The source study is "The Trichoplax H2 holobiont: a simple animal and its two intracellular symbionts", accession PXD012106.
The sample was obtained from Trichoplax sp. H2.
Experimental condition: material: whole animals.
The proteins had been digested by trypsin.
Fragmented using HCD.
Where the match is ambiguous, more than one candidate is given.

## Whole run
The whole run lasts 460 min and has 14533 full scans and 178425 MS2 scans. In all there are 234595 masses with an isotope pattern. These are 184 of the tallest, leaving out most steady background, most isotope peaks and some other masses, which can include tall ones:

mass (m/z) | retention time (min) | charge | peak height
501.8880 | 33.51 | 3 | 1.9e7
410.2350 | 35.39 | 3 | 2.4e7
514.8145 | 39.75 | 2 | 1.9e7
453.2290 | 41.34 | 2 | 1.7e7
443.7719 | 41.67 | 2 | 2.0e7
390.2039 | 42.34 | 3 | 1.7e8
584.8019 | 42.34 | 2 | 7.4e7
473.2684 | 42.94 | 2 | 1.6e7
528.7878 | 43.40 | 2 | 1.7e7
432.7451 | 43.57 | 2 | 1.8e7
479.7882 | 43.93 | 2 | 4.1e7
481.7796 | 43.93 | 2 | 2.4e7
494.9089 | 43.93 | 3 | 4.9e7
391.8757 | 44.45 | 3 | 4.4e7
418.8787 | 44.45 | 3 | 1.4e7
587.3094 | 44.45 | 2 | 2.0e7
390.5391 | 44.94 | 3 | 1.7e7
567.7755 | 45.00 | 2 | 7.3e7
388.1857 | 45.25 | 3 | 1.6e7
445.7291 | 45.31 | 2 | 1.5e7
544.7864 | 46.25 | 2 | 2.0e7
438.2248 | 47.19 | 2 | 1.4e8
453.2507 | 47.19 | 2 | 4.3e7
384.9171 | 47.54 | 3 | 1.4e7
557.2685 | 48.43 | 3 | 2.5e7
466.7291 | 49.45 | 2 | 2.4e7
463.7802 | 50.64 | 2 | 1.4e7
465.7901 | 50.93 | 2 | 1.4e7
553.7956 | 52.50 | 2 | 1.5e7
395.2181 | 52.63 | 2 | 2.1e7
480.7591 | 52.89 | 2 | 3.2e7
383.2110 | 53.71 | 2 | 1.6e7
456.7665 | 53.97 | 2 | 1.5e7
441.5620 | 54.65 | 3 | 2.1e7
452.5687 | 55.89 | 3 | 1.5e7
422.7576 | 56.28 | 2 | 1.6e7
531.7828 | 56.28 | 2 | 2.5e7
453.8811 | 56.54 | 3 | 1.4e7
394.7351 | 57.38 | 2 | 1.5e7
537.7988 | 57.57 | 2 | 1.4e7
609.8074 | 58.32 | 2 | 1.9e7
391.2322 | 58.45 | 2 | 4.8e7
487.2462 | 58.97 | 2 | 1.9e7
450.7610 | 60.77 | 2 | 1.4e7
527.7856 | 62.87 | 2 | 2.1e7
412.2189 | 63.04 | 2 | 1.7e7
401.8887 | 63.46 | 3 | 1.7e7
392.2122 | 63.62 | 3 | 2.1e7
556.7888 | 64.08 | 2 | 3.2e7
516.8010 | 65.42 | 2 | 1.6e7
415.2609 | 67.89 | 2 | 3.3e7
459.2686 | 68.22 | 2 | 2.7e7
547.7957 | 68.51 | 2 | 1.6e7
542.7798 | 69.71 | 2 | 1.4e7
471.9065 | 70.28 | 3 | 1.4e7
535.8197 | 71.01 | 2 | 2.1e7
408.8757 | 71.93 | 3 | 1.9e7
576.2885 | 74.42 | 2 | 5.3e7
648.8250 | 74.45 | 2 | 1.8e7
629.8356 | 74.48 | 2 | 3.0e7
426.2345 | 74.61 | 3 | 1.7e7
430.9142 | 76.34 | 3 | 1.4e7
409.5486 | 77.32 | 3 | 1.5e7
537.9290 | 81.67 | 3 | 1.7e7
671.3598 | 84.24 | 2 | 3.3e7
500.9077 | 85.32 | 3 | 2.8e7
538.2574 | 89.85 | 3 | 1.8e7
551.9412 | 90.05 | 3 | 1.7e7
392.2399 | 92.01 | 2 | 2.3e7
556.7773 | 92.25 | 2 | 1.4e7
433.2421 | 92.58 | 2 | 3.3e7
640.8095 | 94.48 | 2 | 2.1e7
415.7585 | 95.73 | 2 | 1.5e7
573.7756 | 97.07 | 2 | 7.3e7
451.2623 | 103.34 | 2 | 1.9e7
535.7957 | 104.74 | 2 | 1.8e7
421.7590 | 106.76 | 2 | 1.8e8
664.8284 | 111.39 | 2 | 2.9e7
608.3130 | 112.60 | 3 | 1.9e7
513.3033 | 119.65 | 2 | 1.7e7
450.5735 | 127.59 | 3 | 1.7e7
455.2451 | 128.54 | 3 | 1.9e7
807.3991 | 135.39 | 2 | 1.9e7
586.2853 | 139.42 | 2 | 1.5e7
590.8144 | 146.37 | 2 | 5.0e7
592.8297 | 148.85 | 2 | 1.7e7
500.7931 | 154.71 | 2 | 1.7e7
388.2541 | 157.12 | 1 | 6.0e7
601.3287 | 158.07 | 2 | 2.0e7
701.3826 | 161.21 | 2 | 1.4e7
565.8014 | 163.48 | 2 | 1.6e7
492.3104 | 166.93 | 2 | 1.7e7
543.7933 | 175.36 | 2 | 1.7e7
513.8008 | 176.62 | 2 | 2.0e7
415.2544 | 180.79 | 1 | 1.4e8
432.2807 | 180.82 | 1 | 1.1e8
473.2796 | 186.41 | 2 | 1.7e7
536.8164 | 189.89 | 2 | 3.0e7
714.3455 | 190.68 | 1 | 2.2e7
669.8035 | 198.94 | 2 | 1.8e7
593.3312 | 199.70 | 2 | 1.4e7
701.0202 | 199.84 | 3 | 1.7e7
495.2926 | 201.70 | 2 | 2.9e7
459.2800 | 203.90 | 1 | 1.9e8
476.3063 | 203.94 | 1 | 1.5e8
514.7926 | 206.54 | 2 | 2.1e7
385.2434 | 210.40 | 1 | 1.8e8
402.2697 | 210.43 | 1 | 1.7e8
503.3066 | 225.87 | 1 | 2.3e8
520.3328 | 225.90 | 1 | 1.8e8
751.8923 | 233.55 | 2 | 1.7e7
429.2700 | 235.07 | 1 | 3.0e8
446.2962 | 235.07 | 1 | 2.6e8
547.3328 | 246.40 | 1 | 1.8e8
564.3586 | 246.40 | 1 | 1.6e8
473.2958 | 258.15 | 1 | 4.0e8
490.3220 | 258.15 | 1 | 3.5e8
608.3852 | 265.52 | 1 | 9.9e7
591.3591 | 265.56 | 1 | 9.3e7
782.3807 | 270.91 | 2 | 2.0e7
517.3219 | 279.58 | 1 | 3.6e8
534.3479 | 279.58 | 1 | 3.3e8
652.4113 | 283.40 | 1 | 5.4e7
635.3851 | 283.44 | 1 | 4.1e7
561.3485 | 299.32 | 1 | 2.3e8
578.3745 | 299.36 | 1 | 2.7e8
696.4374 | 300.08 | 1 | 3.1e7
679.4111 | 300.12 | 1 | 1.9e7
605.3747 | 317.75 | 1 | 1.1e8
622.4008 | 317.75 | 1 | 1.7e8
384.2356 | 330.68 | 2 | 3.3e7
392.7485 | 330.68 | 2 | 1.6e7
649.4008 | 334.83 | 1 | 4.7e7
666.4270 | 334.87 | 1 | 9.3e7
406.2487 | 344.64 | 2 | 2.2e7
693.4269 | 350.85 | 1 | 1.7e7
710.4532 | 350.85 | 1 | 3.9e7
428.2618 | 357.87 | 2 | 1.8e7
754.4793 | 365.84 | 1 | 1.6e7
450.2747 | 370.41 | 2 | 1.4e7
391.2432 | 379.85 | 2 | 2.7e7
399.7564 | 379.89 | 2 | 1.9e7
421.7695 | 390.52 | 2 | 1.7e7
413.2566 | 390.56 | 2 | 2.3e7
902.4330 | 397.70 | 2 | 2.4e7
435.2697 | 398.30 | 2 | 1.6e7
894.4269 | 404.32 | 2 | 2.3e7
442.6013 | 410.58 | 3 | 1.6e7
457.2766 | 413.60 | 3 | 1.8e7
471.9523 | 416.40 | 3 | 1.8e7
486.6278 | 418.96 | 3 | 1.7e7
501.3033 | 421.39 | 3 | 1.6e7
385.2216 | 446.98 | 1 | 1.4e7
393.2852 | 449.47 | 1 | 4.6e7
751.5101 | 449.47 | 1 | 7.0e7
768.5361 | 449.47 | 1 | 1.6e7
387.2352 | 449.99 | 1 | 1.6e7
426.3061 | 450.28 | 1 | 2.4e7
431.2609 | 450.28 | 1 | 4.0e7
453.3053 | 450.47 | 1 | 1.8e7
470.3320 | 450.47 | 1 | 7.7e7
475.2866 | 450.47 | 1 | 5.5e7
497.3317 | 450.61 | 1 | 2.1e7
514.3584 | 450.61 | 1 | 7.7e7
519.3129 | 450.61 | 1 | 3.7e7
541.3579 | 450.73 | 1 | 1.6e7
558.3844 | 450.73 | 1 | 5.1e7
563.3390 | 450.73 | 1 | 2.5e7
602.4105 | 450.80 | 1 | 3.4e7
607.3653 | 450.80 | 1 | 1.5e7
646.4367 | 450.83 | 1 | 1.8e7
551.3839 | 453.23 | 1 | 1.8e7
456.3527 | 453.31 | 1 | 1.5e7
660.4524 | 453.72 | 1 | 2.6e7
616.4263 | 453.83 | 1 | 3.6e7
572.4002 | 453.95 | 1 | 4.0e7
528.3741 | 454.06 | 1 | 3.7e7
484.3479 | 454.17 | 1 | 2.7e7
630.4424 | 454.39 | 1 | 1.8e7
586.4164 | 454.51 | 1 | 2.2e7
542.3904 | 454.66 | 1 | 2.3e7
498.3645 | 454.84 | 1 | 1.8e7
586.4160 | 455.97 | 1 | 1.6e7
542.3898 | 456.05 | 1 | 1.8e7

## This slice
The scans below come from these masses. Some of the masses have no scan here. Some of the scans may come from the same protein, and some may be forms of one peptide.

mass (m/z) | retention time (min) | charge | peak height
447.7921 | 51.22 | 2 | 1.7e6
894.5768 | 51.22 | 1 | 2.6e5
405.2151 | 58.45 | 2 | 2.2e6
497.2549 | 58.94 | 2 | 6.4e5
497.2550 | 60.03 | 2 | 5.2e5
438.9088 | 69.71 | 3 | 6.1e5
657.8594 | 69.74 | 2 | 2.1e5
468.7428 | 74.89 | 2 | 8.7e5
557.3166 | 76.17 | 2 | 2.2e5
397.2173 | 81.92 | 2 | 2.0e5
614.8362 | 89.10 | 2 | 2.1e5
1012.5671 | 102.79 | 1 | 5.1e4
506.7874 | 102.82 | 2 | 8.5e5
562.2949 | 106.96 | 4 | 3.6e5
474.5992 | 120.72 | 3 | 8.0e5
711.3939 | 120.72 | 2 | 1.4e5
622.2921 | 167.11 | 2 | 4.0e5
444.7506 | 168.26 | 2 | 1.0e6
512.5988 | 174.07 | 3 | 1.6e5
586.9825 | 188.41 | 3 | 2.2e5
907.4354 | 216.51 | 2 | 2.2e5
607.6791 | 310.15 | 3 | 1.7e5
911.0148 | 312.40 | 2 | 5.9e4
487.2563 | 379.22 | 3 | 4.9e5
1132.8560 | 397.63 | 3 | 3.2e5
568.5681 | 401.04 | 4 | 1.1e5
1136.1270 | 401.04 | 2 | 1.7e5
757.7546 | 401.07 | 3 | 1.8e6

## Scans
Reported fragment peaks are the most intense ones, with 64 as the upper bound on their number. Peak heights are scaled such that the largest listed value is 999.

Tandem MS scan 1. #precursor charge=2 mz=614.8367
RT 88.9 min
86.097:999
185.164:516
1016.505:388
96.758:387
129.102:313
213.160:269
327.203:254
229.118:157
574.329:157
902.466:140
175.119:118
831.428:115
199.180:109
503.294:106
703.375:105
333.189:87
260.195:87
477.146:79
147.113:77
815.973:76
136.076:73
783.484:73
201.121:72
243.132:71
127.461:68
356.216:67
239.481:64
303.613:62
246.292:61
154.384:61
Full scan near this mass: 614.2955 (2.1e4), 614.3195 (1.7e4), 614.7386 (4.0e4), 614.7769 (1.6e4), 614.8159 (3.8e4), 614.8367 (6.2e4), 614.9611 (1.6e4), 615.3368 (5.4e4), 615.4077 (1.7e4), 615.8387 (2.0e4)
Fragment assignments:
86.097,imm(L/I)
185.164,a2+
1016.505,y10+
213.160,b2+
327.203,b3+
574.329,y6+
902.466,y9+
175.119,y1+
831.428,y8+
503.294,y5+
703.375,y7+
333.189,y3+
Call: IVNAQEAGLASR
Confidence: confident

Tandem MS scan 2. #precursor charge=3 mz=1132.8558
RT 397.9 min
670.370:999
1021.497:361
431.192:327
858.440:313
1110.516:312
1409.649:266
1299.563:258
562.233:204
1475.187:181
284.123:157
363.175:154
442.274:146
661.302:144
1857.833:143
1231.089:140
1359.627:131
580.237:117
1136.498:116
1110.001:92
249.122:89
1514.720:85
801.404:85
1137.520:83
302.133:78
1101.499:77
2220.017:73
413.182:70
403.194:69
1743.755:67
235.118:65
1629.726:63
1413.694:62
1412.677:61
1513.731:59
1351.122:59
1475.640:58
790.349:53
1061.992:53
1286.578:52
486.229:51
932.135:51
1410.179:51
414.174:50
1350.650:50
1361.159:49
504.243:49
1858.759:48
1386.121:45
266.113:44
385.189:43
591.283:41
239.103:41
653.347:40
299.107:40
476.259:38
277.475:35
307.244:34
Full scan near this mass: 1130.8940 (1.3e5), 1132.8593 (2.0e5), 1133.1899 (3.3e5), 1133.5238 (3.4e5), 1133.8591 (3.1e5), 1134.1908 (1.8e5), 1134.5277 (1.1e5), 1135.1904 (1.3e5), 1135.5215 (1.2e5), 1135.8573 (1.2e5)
Fragment assignments:
670.370,y6+
1021.497,y9+
431.192,b4-H2O+
858.440,y8+
1299.563,y11+
562.233,b5-H2O+
284.123,b3-H2O+
363.175,int. PHQ
442.274,y4+
661.302,b6-H2O+
1359.627,y24++
580.237,b5+
1136.498,y10+
1110.001,y19++
249.122,int. TF
801.404,y7+
302.133,b3+
1101.499,y19-NH3++
1743.755,y15+
235.118,int. PH
1412.677,b13+
1513.731,y13+
1351.122,y24-NH3++
790.349,b7-H2O+
1286.578,y23-NH3++
1350.650,y24-H2O++
591.283,int. PHQID
653.347,y6-NH3+
476.259,int. LPHQ
Call: EATFMVEEGALPHQIDDTLYDYGMPMGPLR
Confidence: probable

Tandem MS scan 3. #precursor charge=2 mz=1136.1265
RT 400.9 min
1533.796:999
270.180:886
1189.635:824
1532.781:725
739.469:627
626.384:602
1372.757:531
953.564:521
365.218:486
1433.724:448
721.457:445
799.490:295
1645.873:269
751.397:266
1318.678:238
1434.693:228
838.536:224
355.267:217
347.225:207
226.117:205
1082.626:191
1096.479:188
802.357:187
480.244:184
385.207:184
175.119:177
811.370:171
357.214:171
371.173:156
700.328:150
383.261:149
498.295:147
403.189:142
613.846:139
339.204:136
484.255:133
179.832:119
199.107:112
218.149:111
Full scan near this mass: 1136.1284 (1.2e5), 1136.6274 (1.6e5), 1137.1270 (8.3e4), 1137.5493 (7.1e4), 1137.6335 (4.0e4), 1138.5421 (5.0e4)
Fragment assignments:
1533.796,y14+ M+1
270.180,b3+
1189.635,y11+
1532.781,y14+
739.469,b7+
626.384,b6+
953.564,b9+
365.218,y3+
1433.724,y13+
721.457,b7-H2O+
1645.873,y15+
751.397,y7+
1318.678,y12+
838.536,b8+
355.267,a4+
480.244,y4+
385.207,int. GVID
357.214,int. IDK
383.261,b4+
498.295,b5+
218.149,y2+
Call: IGVIDKIVDEPLLDSAIDFAK
Confidence: confident

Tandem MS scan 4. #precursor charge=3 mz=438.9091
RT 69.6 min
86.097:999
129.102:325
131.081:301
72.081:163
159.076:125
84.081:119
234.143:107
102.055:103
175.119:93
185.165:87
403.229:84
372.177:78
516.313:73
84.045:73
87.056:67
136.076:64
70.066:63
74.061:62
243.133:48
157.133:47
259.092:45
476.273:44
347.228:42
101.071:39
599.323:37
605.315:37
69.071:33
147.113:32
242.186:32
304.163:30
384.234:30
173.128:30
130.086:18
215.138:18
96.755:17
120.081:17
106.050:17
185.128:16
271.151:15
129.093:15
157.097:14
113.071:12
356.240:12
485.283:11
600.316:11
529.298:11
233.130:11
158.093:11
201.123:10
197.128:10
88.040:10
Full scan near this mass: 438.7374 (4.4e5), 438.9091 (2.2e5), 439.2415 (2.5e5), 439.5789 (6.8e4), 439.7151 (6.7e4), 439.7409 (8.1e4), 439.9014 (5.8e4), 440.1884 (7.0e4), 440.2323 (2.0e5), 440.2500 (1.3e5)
Fragment assignments:
86.097,imm(L/I)
72.081,imm(V)
102.055,imm(E)
175.119,y1+
403.229,y3+
516.313,y4+
84.045,imm(E-H2O)
87.056,imm(N)
74.061,imm(T)
243.133,int. EI
599.323,b5+
304.163,y2+
384.234,b3+
215.138,int. IT
271.151,b2+
356.240,a3+
485.283,b4+
158.093,y1-NH3+
197.128,int. IT-H2O
Call: RNITNAEIVER
Confidence: confident

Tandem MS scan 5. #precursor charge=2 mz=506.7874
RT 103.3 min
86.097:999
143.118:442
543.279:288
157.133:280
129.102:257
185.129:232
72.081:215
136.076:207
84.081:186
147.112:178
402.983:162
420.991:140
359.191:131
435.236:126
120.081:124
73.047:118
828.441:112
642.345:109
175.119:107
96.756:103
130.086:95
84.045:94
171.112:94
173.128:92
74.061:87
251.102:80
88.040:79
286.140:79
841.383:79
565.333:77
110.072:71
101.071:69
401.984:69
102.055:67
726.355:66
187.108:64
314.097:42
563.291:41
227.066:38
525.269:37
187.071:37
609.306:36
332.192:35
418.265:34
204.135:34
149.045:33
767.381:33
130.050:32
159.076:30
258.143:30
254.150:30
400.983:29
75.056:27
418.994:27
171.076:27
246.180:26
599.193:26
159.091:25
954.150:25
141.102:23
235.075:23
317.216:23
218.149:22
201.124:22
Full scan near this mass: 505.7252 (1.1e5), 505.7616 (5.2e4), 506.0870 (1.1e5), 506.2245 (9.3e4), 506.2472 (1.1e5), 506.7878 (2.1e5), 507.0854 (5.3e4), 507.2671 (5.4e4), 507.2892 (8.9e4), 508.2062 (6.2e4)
Fragment assignments:
86.097,imm(L/I)
543.279,y5+
157.133,a2+
129.102,y1-H2O+
185.129,b2+
72.081,imm(V)
84.081,imm(K-NH3)
147.112,y1+
359.191,y3+
828.441,y8+
642.345,y6+
130.086,y1-NH3+
88.040,imm(D)
187.108,int. SV
525.269,y5-H2O+
159.076,int. AS
258.143,int. ASV
254.150,b3-H2O+
Call: IASVVPSPDK
Confidence: confident
Probably mixed in: GIDYQPYR/2 at m/z 506.25, with b2+ 171.112, y1+ 175.119, b3+ 286.140, y3+ 435.236, y4+ 563.291, y5+ 726.355, y6+ 841.383

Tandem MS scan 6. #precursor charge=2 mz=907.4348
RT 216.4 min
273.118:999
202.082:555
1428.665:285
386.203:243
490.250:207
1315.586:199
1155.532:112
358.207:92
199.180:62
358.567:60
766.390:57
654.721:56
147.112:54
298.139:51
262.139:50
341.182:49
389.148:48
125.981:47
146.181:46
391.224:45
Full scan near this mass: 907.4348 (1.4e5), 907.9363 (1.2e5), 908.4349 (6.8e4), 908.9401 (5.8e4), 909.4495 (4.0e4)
Fragment assignments:
273.118,b3+
202.082,b2+
1428.665,y12+
386.203,b4+
490.250,y4+
1315.586,y11+
358.207,a4+
766.390,y6+
147.112,y1+
262.139,y2+
Call: SNAILC[Carbamidomethyl]SNTSYLDIDK
Confidence: confident

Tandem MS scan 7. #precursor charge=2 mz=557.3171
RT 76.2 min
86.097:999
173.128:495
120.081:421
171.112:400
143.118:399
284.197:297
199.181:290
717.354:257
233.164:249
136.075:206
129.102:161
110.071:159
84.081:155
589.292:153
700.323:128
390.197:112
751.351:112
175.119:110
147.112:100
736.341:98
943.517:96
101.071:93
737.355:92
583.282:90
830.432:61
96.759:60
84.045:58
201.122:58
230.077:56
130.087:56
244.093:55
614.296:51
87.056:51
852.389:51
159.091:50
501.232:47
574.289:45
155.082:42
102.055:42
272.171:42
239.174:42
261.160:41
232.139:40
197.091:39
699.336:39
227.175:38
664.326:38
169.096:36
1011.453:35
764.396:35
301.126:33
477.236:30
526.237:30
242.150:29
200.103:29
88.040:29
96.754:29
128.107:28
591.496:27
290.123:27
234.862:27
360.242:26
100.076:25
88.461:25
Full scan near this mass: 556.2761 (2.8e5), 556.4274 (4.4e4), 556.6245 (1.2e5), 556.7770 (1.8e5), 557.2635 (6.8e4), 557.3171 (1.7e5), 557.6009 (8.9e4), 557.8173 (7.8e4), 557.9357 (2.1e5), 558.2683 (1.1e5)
Fragment assignments:
86.097,imm(L/I)
171.112,b2+
143.118,a2+
284.197,b3+
199.181,int. LI-CO
717.354,y6+
129.102,y1-H2O+
84.081,imm(K-NH3)
589.292,y5+
700.323,y6-NH3+
390.197,y3+
147.112,y1+
943.517,y8+
101.071,imm(Q)
830.432,y7+
84.045,imm(E-H2O)
130.087,y1-NH3+
244.093,int. NE
87.056,imm(N)
501.232,y4-NH3+
102.055,imm(E)
699.336,y6-H2O+
227.175,int. LI
242.150,int. IQ
200.103,int. QA
Call: AVLIQAQNEK
Confidence: confident

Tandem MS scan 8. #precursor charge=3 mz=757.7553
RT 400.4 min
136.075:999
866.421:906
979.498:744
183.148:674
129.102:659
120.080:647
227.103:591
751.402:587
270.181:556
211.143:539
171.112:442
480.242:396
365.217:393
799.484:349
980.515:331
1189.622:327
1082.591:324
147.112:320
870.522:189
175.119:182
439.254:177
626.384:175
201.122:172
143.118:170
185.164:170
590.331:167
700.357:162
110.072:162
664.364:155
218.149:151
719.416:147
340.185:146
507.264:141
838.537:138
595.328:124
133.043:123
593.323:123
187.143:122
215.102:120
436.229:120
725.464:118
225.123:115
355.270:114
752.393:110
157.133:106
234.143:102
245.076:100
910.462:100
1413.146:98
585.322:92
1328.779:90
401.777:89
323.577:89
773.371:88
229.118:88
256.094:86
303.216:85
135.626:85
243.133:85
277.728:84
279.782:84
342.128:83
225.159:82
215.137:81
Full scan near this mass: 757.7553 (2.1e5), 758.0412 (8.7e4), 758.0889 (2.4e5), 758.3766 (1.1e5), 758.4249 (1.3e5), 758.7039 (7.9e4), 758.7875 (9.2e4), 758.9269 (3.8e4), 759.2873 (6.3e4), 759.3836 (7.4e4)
Same neutral mass as scan 3, in a different charge state and at about the same time. Shared peaks include that scan's b3+, b6+, b8+, y2+, y3+, y4+ and y7+.
Fragment assignments:
866.421,y8+
979.498,y9+
183.148,int. PL-CO
129.102,y1-H2O+
120.080,imm(F)
227.103,int. EP
751.402,y7+
270.181,b3+
211.143,int. PL
171.112,b2+
480.242,y4+
365.217,y3+
1082.591,b10+
147.112,y1+
439.254,int. PLLD
626.384,b6+
201.122,y2-NH3+
143.118,a2+
590.331,b11++
664.364,y6+
218.149,y2+
340.185,int. EPL
838.537,b8+
595.328,y11++
593.323,y5+
215.102,int. VD
245.076,int. DE
229.118,int. ID
342.128,int. DEP
Call: IGVIDKIVDEPLLDSAIDFAK
Confidence: confident

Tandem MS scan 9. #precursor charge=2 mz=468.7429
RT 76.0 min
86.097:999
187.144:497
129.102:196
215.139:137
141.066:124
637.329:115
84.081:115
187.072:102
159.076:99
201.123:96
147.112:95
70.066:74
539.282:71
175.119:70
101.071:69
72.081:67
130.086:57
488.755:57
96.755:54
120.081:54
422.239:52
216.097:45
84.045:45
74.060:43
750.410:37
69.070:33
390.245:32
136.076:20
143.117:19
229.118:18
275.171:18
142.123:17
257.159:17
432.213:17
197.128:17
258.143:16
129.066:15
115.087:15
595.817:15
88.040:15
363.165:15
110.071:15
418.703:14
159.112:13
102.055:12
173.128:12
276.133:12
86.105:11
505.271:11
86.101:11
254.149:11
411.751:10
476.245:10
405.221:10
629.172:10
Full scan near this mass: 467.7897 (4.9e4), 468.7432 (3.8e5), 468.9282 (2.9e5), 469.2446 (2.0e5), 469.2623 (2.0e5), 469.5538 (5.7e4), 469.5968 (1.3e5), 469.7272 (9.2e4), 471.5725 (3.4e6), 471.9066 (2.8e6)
Fragment assignments:
86.097,imm(L/I)
129.102,y1-H2O+
637.329,y5+
84.081,imm(K-NH3)
187.072,b2+
159.076,a2+
201.123,int. IS
147.112,y1+
101.071,imm(Q)
130.086,y1-NH3+
120.081,imm(F)
422.239,y3+
216.097,int. SQ
84.045,imm(Q-NH3)
750.410,y6+
229.118,int. DI
275.171,y2+
257.159,y2-H2O+
258.143,y2-NH3+
88.040,imm(D)
363.165,int. SQF
173.128,int. IS-CO
276.133,int. QF
Call: ADISQFQK
Confidence: probable

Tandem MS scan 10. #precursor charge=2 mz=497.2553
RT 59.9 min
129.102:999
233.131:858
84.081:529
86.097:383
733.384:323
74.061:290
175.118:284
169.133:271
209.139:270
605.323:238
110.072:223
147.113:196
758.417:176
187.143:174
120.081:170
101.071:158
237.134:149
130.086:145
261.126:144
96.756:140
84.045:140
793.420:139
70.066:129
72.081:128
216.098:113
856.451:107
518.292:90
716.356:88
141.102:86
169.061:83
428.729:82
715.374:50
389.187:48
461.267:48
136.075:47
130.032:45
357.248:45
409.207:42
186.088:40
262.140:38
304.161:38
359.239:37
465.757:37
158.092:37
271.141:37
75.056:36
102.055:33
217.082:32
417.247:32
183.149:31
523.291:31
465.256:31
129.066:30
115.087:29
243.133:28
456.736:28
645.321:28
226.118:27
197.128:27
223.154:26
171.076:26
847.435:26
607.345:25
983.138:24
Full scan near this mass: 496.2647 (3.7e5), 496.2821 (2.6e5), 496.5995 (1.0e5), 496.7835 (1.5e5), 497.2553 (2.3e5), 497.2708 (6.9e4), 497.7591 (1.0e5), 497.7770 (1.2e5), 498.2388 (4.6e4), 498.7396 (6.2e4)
Fragment assignments:
233.131,a2+
86.097,imm(L/I)
733.384,y6+
74.061,imm(T)
175.118,y1+
605.323,y5+
101.071,imm(Q)
261.126,b2+
84.045,imm(E-H2O)
518.292,y4+
716.356,y6-NH3+
715.374,y6-H2O+
389.187,b3+
304.161,y2+
158.092,y1-NH3+
102.055,imm(E)
417.247,y3+
465.256,precursor-CH4SO++
197.128,b2-CH4SO+
Call: M[Oxidation]IQSTLER
Confidence: confident

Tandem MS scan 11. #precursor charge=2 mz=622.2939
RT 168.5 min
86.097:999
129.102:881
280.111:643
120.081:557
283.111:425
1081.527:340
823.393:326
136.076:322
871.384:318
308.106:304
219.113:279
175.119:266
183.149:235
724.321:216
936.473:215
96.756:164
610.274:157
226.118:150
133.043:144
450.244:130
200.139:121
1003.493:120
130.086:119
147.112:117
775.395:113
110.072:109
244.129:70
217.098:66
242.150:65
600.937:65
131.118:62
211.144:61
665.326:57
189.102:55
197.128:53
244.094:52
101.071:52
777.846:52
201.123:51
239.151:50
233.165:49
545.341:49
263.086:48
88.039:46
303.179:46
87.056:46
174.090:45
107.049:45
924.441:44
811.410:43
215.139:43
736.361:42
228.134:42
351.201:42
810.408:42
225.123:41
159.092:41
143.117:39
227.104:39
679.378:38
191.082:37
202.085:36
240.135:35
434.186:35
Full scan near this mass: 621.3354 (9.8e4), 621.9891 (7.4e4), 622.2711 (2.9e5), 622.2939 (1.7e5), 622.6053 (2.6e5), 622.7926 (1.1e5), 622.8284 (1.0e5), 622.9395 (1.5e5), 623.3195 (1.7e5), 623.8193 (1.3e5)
Fragment assignments:
86.097,imm(L/I)
129.102,y1-H2O+
280.111,a2+
120.081,imm(F)
823.393,y8+
308.106,b2+
936.473,y9+
133.043,a1+
130.086,y1-NH3+
147.112,y1+
665.326,y6+
87.056,imm(N)
736.361,y7+
351.201,y3+
Call: C[Carbamidomethyl]FLSAANEGFK
Confidence: confident
Probably mixed in: M[Oxidation]YDDDKPIFNC[Carbamidomethyl]FQR/3 at m/z 622.27, with y1+ 175.119, y2+ 303.179, y3+ 450.244, y4+ 610.274, y5+ 724.321, y6+ 871.384, y8+ 1081.527

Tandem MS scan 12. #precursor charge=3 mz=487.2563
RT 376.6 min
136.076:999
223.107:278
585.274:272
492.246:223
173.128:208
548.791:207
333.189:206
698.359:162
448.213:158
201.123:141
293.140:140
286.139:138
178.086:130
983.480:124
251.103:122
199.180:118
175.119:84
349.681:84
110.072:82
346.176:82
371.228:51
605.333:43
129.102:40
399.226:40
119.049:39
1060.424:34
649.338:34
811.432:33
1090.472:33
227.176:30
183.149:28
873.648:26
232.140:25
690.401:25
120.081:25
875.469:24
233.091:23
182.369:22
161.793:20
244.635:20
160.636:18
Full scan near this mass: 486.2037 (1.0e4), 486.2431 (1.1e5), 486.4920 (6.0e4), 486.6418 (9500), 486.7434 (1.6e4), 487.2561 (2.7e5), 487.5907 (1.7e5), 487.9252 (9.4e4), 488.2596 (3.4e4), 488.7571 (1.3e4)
Fragment assignments:
136.076,imm(Y)
223.107,a2+
585.274,y5+
492.246,y9++
173.128,int. SL-CO
548.791,y10++
333.189,y3+
698.359,y6+
448.213,y4+
201.123,int. SL
293.140,y5++
286.139,int. LGD
251.103,b2+
199.180,int. LL-CO
175.119,y1+
349.681,y6++
110.072,imm(H)
346.176,b3-H2O+
371.228,int. SLLG
605.333,y11++
399.226,int. LLGD
227.176,int. LL
232.140,y2+
233.091,b2-H2O+
Call: YSLLGDILHDTGR
Confidence: confident

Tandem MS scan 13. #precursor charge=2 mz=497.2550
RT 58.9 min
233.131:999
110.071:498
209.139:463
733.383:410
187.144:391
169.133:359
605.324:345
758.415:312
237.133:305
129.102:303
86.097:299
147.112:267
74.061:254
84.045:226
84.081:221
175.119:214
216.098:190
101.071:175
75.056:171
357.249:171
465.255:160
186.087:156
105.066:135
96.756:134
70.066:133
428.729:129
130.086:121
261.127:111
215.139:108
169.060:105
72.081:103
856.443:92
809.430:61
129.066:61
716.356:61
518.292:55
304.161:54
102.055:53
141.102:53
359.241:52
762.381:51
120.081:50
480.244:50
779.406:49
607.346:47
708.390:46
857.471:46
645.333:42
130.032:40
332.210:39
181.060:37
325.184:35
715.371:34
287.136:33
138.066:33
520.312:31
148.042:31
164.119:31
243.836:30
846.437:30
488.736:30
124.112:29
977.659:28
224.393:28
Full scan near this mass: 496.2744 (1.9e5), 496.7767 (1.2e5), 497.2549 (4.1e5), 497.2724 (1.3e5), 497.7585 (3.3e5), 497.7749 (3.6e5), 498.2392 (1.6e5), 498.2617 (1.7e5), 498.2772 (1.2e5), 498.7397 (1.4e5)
Same precursor as scan 10. Shared peaks include scan 10's b2+, y1+, y2+, y4+, y5+ and y6+.
Fragment assignments:
233.131,a2+
733.383,y6+
605.324,y5+
86.097,imm(L/I)
74.061,imm(T)
84.045,imm(E-H2O)
175.119,y1+
101.071,imm(Q)
465.255,precursor-CH4SO++
261.127,b2+
716.356,y6-NH3+
518.292,y4+
304.161,y2+
102.055,imm(E)
325.184,b3-CH4SO+
715.371,y6-H2O+
287.136,y2-NH3+
Call: M[Oxidation]IQSTLER
Confidence: confident
Probably mixed in: GQTTSYPIK/2 at m/z 497.76, with y1+ 147.112, b2+ 186.087, y3+ 357.249, y4+ 520.312, y5+ 607.346, y6+ 708.390

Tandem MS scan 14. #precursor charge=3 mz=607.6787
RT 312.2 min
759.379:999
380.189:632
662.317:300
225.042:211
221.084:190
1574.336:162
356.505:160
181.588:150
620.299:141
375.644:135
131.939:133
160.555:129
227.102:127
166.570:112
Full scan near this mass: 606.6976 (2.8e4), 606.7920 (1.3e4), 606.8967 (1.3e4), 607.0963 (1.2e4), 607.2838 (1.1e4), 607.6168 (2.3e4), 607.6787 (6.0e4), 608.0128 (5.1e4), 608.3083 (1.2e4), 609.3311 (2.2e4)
Fragment assignments:
759.379,y8+
380.189,y8++
662.317,y7+
227.102,int. PE
Call: VGLPEVALGILPGGSGTQR
Confidence: possible

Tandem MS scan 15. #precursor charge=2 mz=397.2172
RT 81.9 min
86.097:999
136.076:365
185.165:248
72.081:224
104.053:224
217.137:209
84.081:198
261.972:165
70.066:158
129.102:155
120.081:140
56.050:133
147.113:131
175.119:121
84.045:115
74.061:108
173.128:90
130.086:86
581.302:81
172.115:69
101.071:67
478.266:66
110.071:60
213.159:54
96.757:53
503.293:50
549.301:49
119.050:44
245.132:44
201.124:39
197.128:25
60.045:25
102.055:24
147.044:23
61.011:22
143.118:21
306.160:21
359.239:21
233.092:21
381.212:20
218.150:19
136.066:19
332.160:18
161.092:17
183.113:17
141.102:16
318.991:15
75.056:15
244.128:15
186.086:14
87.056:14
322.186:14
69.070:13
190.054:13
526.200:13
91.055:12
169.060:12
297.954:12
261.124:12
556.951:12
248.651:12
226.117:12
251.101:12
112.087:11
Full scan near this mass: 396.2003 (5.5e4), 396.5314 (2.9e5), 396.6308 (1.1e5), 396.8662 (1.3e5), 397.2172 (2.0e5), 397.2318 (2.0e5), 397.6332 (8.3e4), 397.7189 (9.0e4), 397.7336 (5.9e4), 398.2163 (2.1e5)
Fragment assignments:
86.097,imm(L/I)
136.076,imm(Y)
104.053,imm(M)
217.137,a2+
84.081,imm(K-NH3)
70.066,imm(P)
129.102,y1-H2O+
147.113,y1+
130.086,y1-NH3+
478.266,y4+
549.301,y5+
245.132,b2+
201.124,y2-NH3+
381.212,y3+
218.150,y2+
332.160,int. APY
261.124,int. PY
Call: MLAPYAK
Confidence: confident

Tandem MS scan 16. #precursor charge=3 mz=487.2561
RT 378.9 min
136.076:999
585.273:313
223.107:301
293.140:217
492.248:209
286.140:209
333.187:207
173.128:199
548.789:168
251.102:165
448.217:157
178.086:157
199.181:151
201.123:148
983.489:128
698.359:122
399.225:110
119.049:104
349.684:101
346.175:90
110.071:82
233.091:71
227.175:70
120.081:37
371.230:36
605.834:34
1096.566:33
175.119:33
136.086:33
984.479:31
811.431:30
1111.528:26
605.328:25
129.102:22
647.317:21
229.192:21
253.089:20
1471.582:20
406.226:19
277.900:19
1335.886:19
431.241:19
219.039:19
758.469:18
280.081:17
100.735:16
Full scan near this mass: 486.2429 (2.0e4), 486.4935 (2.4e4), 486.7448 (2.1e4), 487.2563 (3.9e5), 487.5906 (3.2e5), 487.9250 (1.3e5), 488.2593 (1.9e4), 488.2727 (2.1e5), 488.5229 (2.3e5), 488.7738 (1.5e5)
The same precursor as scan 12, but 2 min later. The peaks in common include scan 12's y4+, y5+, y5++, y6+, y6++, y9++, y10++ and y11++.
Fragment assignments:
136.076,imm(Y)
585.273,y5+
223.107,a2+
293.140,y5++
492.248,y9++
286.140,int. LGD
333.187,y3+
173.128,int. SL-CO
548.789,y10++
251.102,b2+
448.217,y4+
199.181,int. LL-CO
201.123,int. SL
983.489,y9+
698.359,y6+
399.225,int. LLGD
349.684,y6++
346.175,b3-H2O+
110.071,imm(H)
233.091,b2-H2O+
227.175,int. LL
371.230,int. SLLG
605.834,y11++ M+1
1096.566,y10+
175.119,y1+
605.328,y11++
406.226,y7++
Call: YSLLGDILHDTGR
Confidence: confident

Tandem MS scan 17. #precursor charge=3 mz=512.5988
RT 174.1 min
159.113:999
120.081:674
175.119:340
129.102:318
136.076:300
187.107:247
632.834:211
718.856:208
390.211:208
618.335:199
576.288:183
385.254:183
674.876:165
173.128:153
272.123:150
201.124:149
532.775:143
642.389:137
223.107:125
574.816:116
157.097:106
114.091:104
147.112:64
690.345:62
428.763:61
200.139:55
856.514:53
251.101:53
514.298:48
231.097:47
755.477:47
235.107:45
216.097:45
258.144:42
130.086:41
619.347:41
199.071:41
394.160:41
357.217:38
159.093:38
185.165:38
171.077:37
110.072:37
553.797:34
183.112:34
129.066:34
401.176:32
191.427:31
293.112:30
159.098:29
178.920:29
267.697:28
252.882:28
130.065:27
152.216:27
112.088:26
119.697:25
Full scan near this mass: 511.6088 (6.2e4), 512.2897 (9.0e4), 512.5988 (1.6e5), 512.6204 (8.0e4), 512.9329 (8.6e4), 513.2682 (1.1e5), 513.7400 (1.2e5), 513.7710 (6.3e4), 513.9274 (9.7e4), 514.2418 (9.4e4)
Fragment assignments:
175.119,y1+
129.102,a2+
136.076,imm(Y)
632.834,y11++
718.856,y13++
390.211,y6++
576.288,y10++
272.123,b3+
532.775,y9++
157.097,b2+
690.345,y12++
258.144,int. LSG
112.088,imm(R-NH3)
Call: VGDLSGLDIGYRDR
Confidence: confident
Probably mixed in: SVISYETIKEPLR/3 at m/z 512.29, with b2+ 187.107, y3+ 385.254, y4+ 514.298, y5+ 642.389, y6+ 755.477

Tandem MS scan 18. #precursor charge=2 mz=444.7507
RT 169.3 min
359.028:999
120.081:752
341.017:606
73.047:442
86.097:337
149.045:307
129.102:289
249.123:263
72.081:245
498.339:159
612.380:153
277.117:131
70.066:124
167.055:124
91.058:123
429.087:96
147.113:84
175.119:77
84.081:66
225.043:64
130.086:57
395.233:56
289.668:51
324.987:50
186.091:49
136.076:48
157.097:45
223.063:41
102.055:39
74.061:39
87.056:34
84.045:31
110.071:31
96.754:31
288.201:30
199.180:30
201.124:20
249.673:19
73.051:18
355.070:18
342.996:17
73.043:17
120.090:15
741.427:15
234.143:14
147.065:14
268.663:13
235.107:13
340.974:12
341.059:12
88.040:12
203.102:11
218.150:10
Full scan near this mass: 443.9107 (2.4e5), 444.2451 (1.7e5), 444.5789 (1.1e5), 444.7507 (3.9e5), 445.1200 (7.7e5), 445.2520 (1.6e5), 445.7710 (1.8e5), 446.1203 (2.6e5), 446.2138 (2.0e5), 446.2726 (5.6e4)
Fragment assignments:
120.081,imm(F)
86.097,imm(L/I)
249.123,a2+
498.339,y4+
612.380,y5+
277.117,b2+
70.066,imm(P)
175.119,y1+
102.055,imm(E)
87.056,imm(N)
84.045,imm(E-H2O)
288.201,y2+
249.673,y4++
741.427,y6+
Call: FENPLLR
Confidence: confident

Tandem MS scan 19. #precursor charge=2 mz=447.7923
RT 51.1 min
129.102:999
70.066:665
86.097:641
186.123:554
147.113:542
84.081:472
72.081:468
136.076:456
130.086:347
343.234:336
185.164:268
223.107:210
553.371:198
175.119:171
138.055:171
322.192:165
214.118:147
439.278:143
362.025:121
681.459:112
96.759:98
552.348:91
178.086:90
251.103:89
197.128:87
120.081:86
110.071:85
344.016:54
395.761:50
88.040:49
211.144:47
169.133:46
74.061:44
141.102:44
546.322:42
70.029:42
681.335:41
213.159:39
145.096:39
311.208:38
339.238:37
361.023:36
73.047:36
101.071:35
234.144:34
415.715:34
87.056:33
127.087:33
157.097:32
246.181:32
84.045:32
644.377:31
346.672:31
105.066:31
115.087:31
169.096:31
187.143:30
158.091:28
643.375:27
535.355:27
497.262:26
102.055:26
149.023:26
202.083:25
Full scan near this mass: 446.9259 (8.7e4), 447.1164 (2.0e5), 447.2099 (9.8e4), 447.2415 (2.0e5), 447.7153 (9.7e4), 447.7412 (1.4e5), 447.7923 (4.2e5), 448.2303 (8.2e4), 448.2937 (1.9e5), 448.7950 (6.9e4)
Fragment assignments:
129.102,y1-H2O+
70.066,imm(P)
86.097,imm(L/I)
186.123,a2+
147.113,y1+
84.081,imm(K-NH3)
72.081,imm(V)
130.086,y1-NH3+
343.234,y3+
553.371,y5+
214.118,b2+
439.278,precursor-NH3++
681.459,y6+
552.348,b5+
197.128,int. PV
211.144,int. PI
169.133,int. PV-CO
339.238,int. KPI
87.056,a1+
246.181,y2+
Call: NVKPIPVK
Confidence: probable

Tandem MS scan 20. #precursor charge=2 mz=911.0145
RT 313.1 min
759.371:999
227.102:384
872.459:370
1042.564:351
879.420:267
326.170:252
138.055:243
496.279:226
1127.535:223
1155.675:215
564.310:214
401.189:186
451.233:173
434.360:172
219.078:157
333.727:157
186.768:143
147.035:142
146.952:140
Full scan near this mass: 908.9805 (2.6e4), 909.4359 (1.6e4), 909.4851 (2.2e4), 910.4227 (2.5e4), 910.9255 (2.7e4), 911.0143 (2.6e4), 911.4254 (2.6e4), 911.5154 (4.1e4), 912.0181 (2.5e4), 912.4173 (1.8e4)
Fragment assignments:
759.371,y8+
872.459,y9+
1042.564,y11+
326.170,int. PEV
496.279,b5+
Call: VGLPEVALGILPGGSGTQR
Confidence: possible

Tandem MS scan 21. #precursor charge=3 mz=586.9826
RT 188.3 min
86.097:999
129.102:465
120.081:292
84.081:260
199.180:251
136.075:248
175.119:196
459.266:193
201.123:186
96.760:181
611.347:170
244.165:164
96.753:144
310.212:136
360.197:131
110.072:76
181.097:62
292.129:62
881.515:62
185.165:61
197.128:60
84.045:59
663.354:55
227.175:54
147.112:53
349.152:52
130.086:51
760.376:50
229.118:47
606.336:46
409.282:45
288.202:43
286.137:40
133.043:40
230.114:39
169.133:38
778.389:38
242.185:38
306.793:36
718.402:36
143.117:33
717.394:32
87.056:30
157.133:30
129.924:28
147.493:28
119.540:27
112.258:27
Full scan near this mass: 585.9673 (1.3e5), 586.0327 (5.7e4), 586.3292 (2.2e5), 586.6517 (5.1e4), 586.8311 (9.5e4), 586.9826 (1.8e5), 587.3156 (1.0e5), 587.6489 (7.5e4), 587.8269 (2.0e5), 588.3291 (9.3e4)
Fragment assignments:
86.097,imm(L/I)
120.081,imm(F)
84.081,imm(K-NH3)
175.119,y1+
459.266,y4+
310.212,int. IPV
360.197,y3+
663.354,y6+
760.376,y7-H2O+
606.336,y5+
409.282,int. PVLV
133.043,imm(C(cam))
778.389,y7+
242.185,b2+
87.056,imm(N)
Call: KIPVLVGNC[Carbamidomethyl]DGFVANR
Confidence: probable

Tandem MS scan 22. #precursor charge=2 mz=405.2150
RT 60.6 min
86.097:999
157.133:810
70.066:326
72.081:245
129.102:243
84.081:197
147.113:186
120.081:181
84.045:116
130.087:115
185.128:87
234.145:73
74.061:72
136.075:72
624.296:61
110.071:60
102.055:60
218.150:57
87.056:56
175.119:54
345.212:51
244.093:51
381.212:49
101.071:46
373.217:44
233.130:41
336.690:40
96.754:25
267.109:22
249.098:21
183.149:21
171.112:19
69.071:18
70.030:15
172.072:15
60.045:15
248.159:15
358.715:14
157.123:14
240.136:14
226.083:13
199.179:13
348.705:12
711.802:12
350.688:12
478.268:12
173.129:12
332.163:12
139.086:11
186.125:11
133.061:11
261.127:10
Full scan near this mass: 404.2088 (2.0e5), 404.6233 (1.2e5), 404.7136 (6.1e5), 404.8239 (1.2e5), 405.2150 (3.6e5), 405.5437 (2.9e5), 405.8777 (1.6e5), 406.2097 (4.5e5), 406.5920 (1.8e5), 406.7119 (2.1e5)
Compared with scan 15, the neutral mass is about 16.00 Da heavier. Recurring here: that scan's y1+, y2+, y3+ and y4+. Shifted by that mass: that scan's b2+ to 261.127.
Fragment assignments:
86.097,imm(L/I)
70.066,imm(P)
129.102,y1-H2O+
84.081,imm(K-NH3)
147.113,y1+
130.087,y1-NH3+
136.075,imm(Y)
218.150,y2+
381.212,y3+
373.217,precursor-CH4SO++
233.130,a2+
478.268,y4+
332.163,b3+
261.127,b2+
Call: M[Oxidation]LAPYAK
Confidence: probable

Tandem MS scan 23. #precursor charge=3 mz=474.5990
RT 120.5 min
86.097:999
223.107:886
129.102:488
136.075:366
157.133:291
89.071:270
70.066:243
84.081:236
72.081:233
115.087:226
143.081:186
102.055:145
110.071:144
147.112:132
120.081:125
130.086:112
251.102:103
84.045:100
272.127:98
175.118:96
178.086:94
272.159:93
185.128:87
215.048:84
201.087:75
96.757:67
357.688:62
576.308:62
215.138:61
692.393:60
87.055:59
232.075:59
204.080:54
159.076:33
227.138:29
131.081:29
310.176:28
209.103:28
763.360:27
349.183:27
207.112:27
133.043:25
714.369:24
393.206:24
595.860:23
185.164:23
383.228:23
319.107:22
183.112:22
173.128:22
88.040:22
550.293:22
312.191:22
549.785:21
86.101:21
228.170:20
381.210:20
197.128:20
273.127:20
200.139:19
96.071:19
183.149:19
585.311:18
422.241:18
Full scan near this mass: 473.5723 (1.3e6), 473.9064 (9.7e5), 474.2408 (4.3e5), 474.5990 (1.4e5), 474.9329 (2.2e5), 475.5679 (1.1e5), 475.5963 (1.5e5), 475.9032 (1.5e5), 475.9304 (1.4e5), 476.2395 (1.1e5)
Fragment assignments:
86.097,imm(L/I)
129.102,y1-H2O+
136.075,imm(Y)
70.066,imm(P)
84.081,imm(K-NH3)
72.081,imm(V)
147.112,y1+
130.086,y1-NH3+
272.159,int. SAL
692.393,y6+
232.075,b2+
204.080,a2+
310.176,y2+
133.043,imm(C(cam))
595.860,y11++
383.228,int. PTLA
319.107,b3+
312.191,int. PTL
381.210,y3+
Call: AC[Carbamidomethyl]SALVKPTLAYK
Confidence: confident

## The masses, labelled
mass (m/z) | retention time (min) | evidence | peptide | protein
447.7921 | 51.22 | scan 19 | NVKPIPVK | Peroxisomal bifunctional enzyme (B3RQJ3)
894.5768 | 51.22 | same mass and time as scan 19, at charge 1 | NVKPIPVK | Peroxisomal bifunctional enzyme (B3RQJ3)
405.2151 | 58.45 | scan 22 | M[Oxidation]LAPYAK | Peroxisomal bifunctional enzyme (B3RQJ3)
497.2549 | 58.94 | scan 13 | M[Oxidation]IQSTLER | Peroxisomal bifunctional enzyme (B3RQJ3)
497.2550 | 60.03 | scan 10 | M[Oxidation]IQSTLER | Peroxisomal bifunctional enzyme (B3RQJ3)
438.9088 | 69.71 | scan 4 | RNITNAEIVER | Peroxisomal bifunctional enzyme (B3RQJ3)
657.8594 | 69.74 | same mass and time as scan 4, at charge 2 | RNITNAEIVER | Peroxisomal bifunctional enzyme (B3RQJ3)
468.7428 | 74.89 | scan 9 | ADISQFQK | Peroxisomal bifunctional enzyme (B3RQJ3)
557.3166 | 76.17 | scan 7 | AVLIQAQNEK | Guanylate-binding protein N-terminal domain-containing protein (B3S8Z5)
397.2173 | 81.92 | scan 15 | MLAPYAK | Peroxisomal bifunctional enzyme (B3RQJ3)
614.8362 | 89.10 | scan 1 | IVNAQEAGLASR | Guanylate-binding protein N-terminal domain-containing protein (B3S8Z5)
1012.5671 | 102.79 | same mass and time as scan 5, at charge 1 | IASVVPSPDK | Peroxisomal bifunctional enzyme (B3RQJ3)
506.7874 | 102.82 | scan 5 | IASVVPSPDK | Peroxisomal bifunctional enzyme (B3RQJ3)
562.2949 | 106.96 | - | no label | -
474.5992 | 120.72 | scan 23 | AC[Carbamidomethyl]SALVKPTLAYK | Peroxisomal bifunctional enzyme (B3RQJ3)
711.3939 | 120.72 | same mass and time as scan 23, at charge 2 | AC[Carbamidomethyl]SALVKPTLAYK | Peroxisomal bifunctional enzyme (B3RQJ3)
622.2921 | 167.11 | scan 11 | C[Carbamidomethyl]FLSAANEGFK | Peroxisomal bifunctional enzyme (B3RQJ3)
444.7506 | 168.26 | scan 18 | FENPLLR | Peroxisomal bifunctional enzyme (B3RQJ3)
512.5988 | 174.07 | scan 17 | VGDLSGLDIGYRDR | Peroxisomal bifunctional enzyme (B3RQJ3)
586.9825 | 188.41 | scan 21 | KIPVLVGNC[Carbamidomethyl]DGFVANR | Peroxisomal bifunctional enzyme (B3RQJ3)
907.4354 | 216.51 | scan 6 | SNAILC[Carbamidomethyl]SNTSYLDIDK | Peroxisomal bifunctional enzyme (B3RQJ3)
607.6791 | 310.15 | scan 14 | VGLPEVALGILPGGSGTQR (uncertain) | Peroxisomal bifunctional enzyme (B3RQJ3), if the peptide is right
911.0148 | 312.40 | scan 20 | VGLPEVALGILPGGSGTQR (uncertain) | Peroxisomal bifunctional enzyme (B3RQJ3), if the peptide is right
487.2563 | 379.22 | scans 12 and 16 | YSLLGDILHDTGR | Peroxisomal bifunctional enzyme (B3RQJ3)
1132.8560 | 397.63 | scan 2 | EATFMVEEGALPHQIDDTLYDYGMPMGPLR | Peroxisomal bifunctional enzyme (B3RQJ3)
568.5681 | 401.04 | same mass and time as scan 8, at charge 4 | IGVIDKIVDEPLLDSAIDFAK | Peroxisomal bifunctional enzyme (B3RQJ3)
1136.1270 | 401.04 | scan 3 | IGVIDKIVDEPLLDSAIDFAK | Peroxisomal bifunctional enzyme (B3RQJ3)
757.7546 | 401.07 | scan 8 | IGVIDKIVDEPLLDSAIDFAK | Peroxisomal bifunctional enzyme (B3RQJ3)

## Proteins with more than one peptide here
- Scans 1 and 7: 2 peptides of Guanylate-binding protein N-terminal domain-containing protein (TRIADDRAFT_60798, B3S8Z5, Trichoplax adhaerens). These scans cover residues 78-89 and 440-449 of its 653 residues.
- Scans 2, 3, 4, 5, 6, 8, 9, 10, 11, 12, 13, 15, 16, 17, 18, 19, 21, 22 and 23: 15 peptides of Peroxisomal bifunctional enzyme (TRIADDRAFT_63801, B3RQJ3, Trichoplax adhaerens). These scans cover residues 160-180, 249-256, 297-304, 318-330, 372-397, 438-504, 517-523, 528-540, 579-600 and 674-681 of its 689 residues. Scans 14 and 20 may belong here too.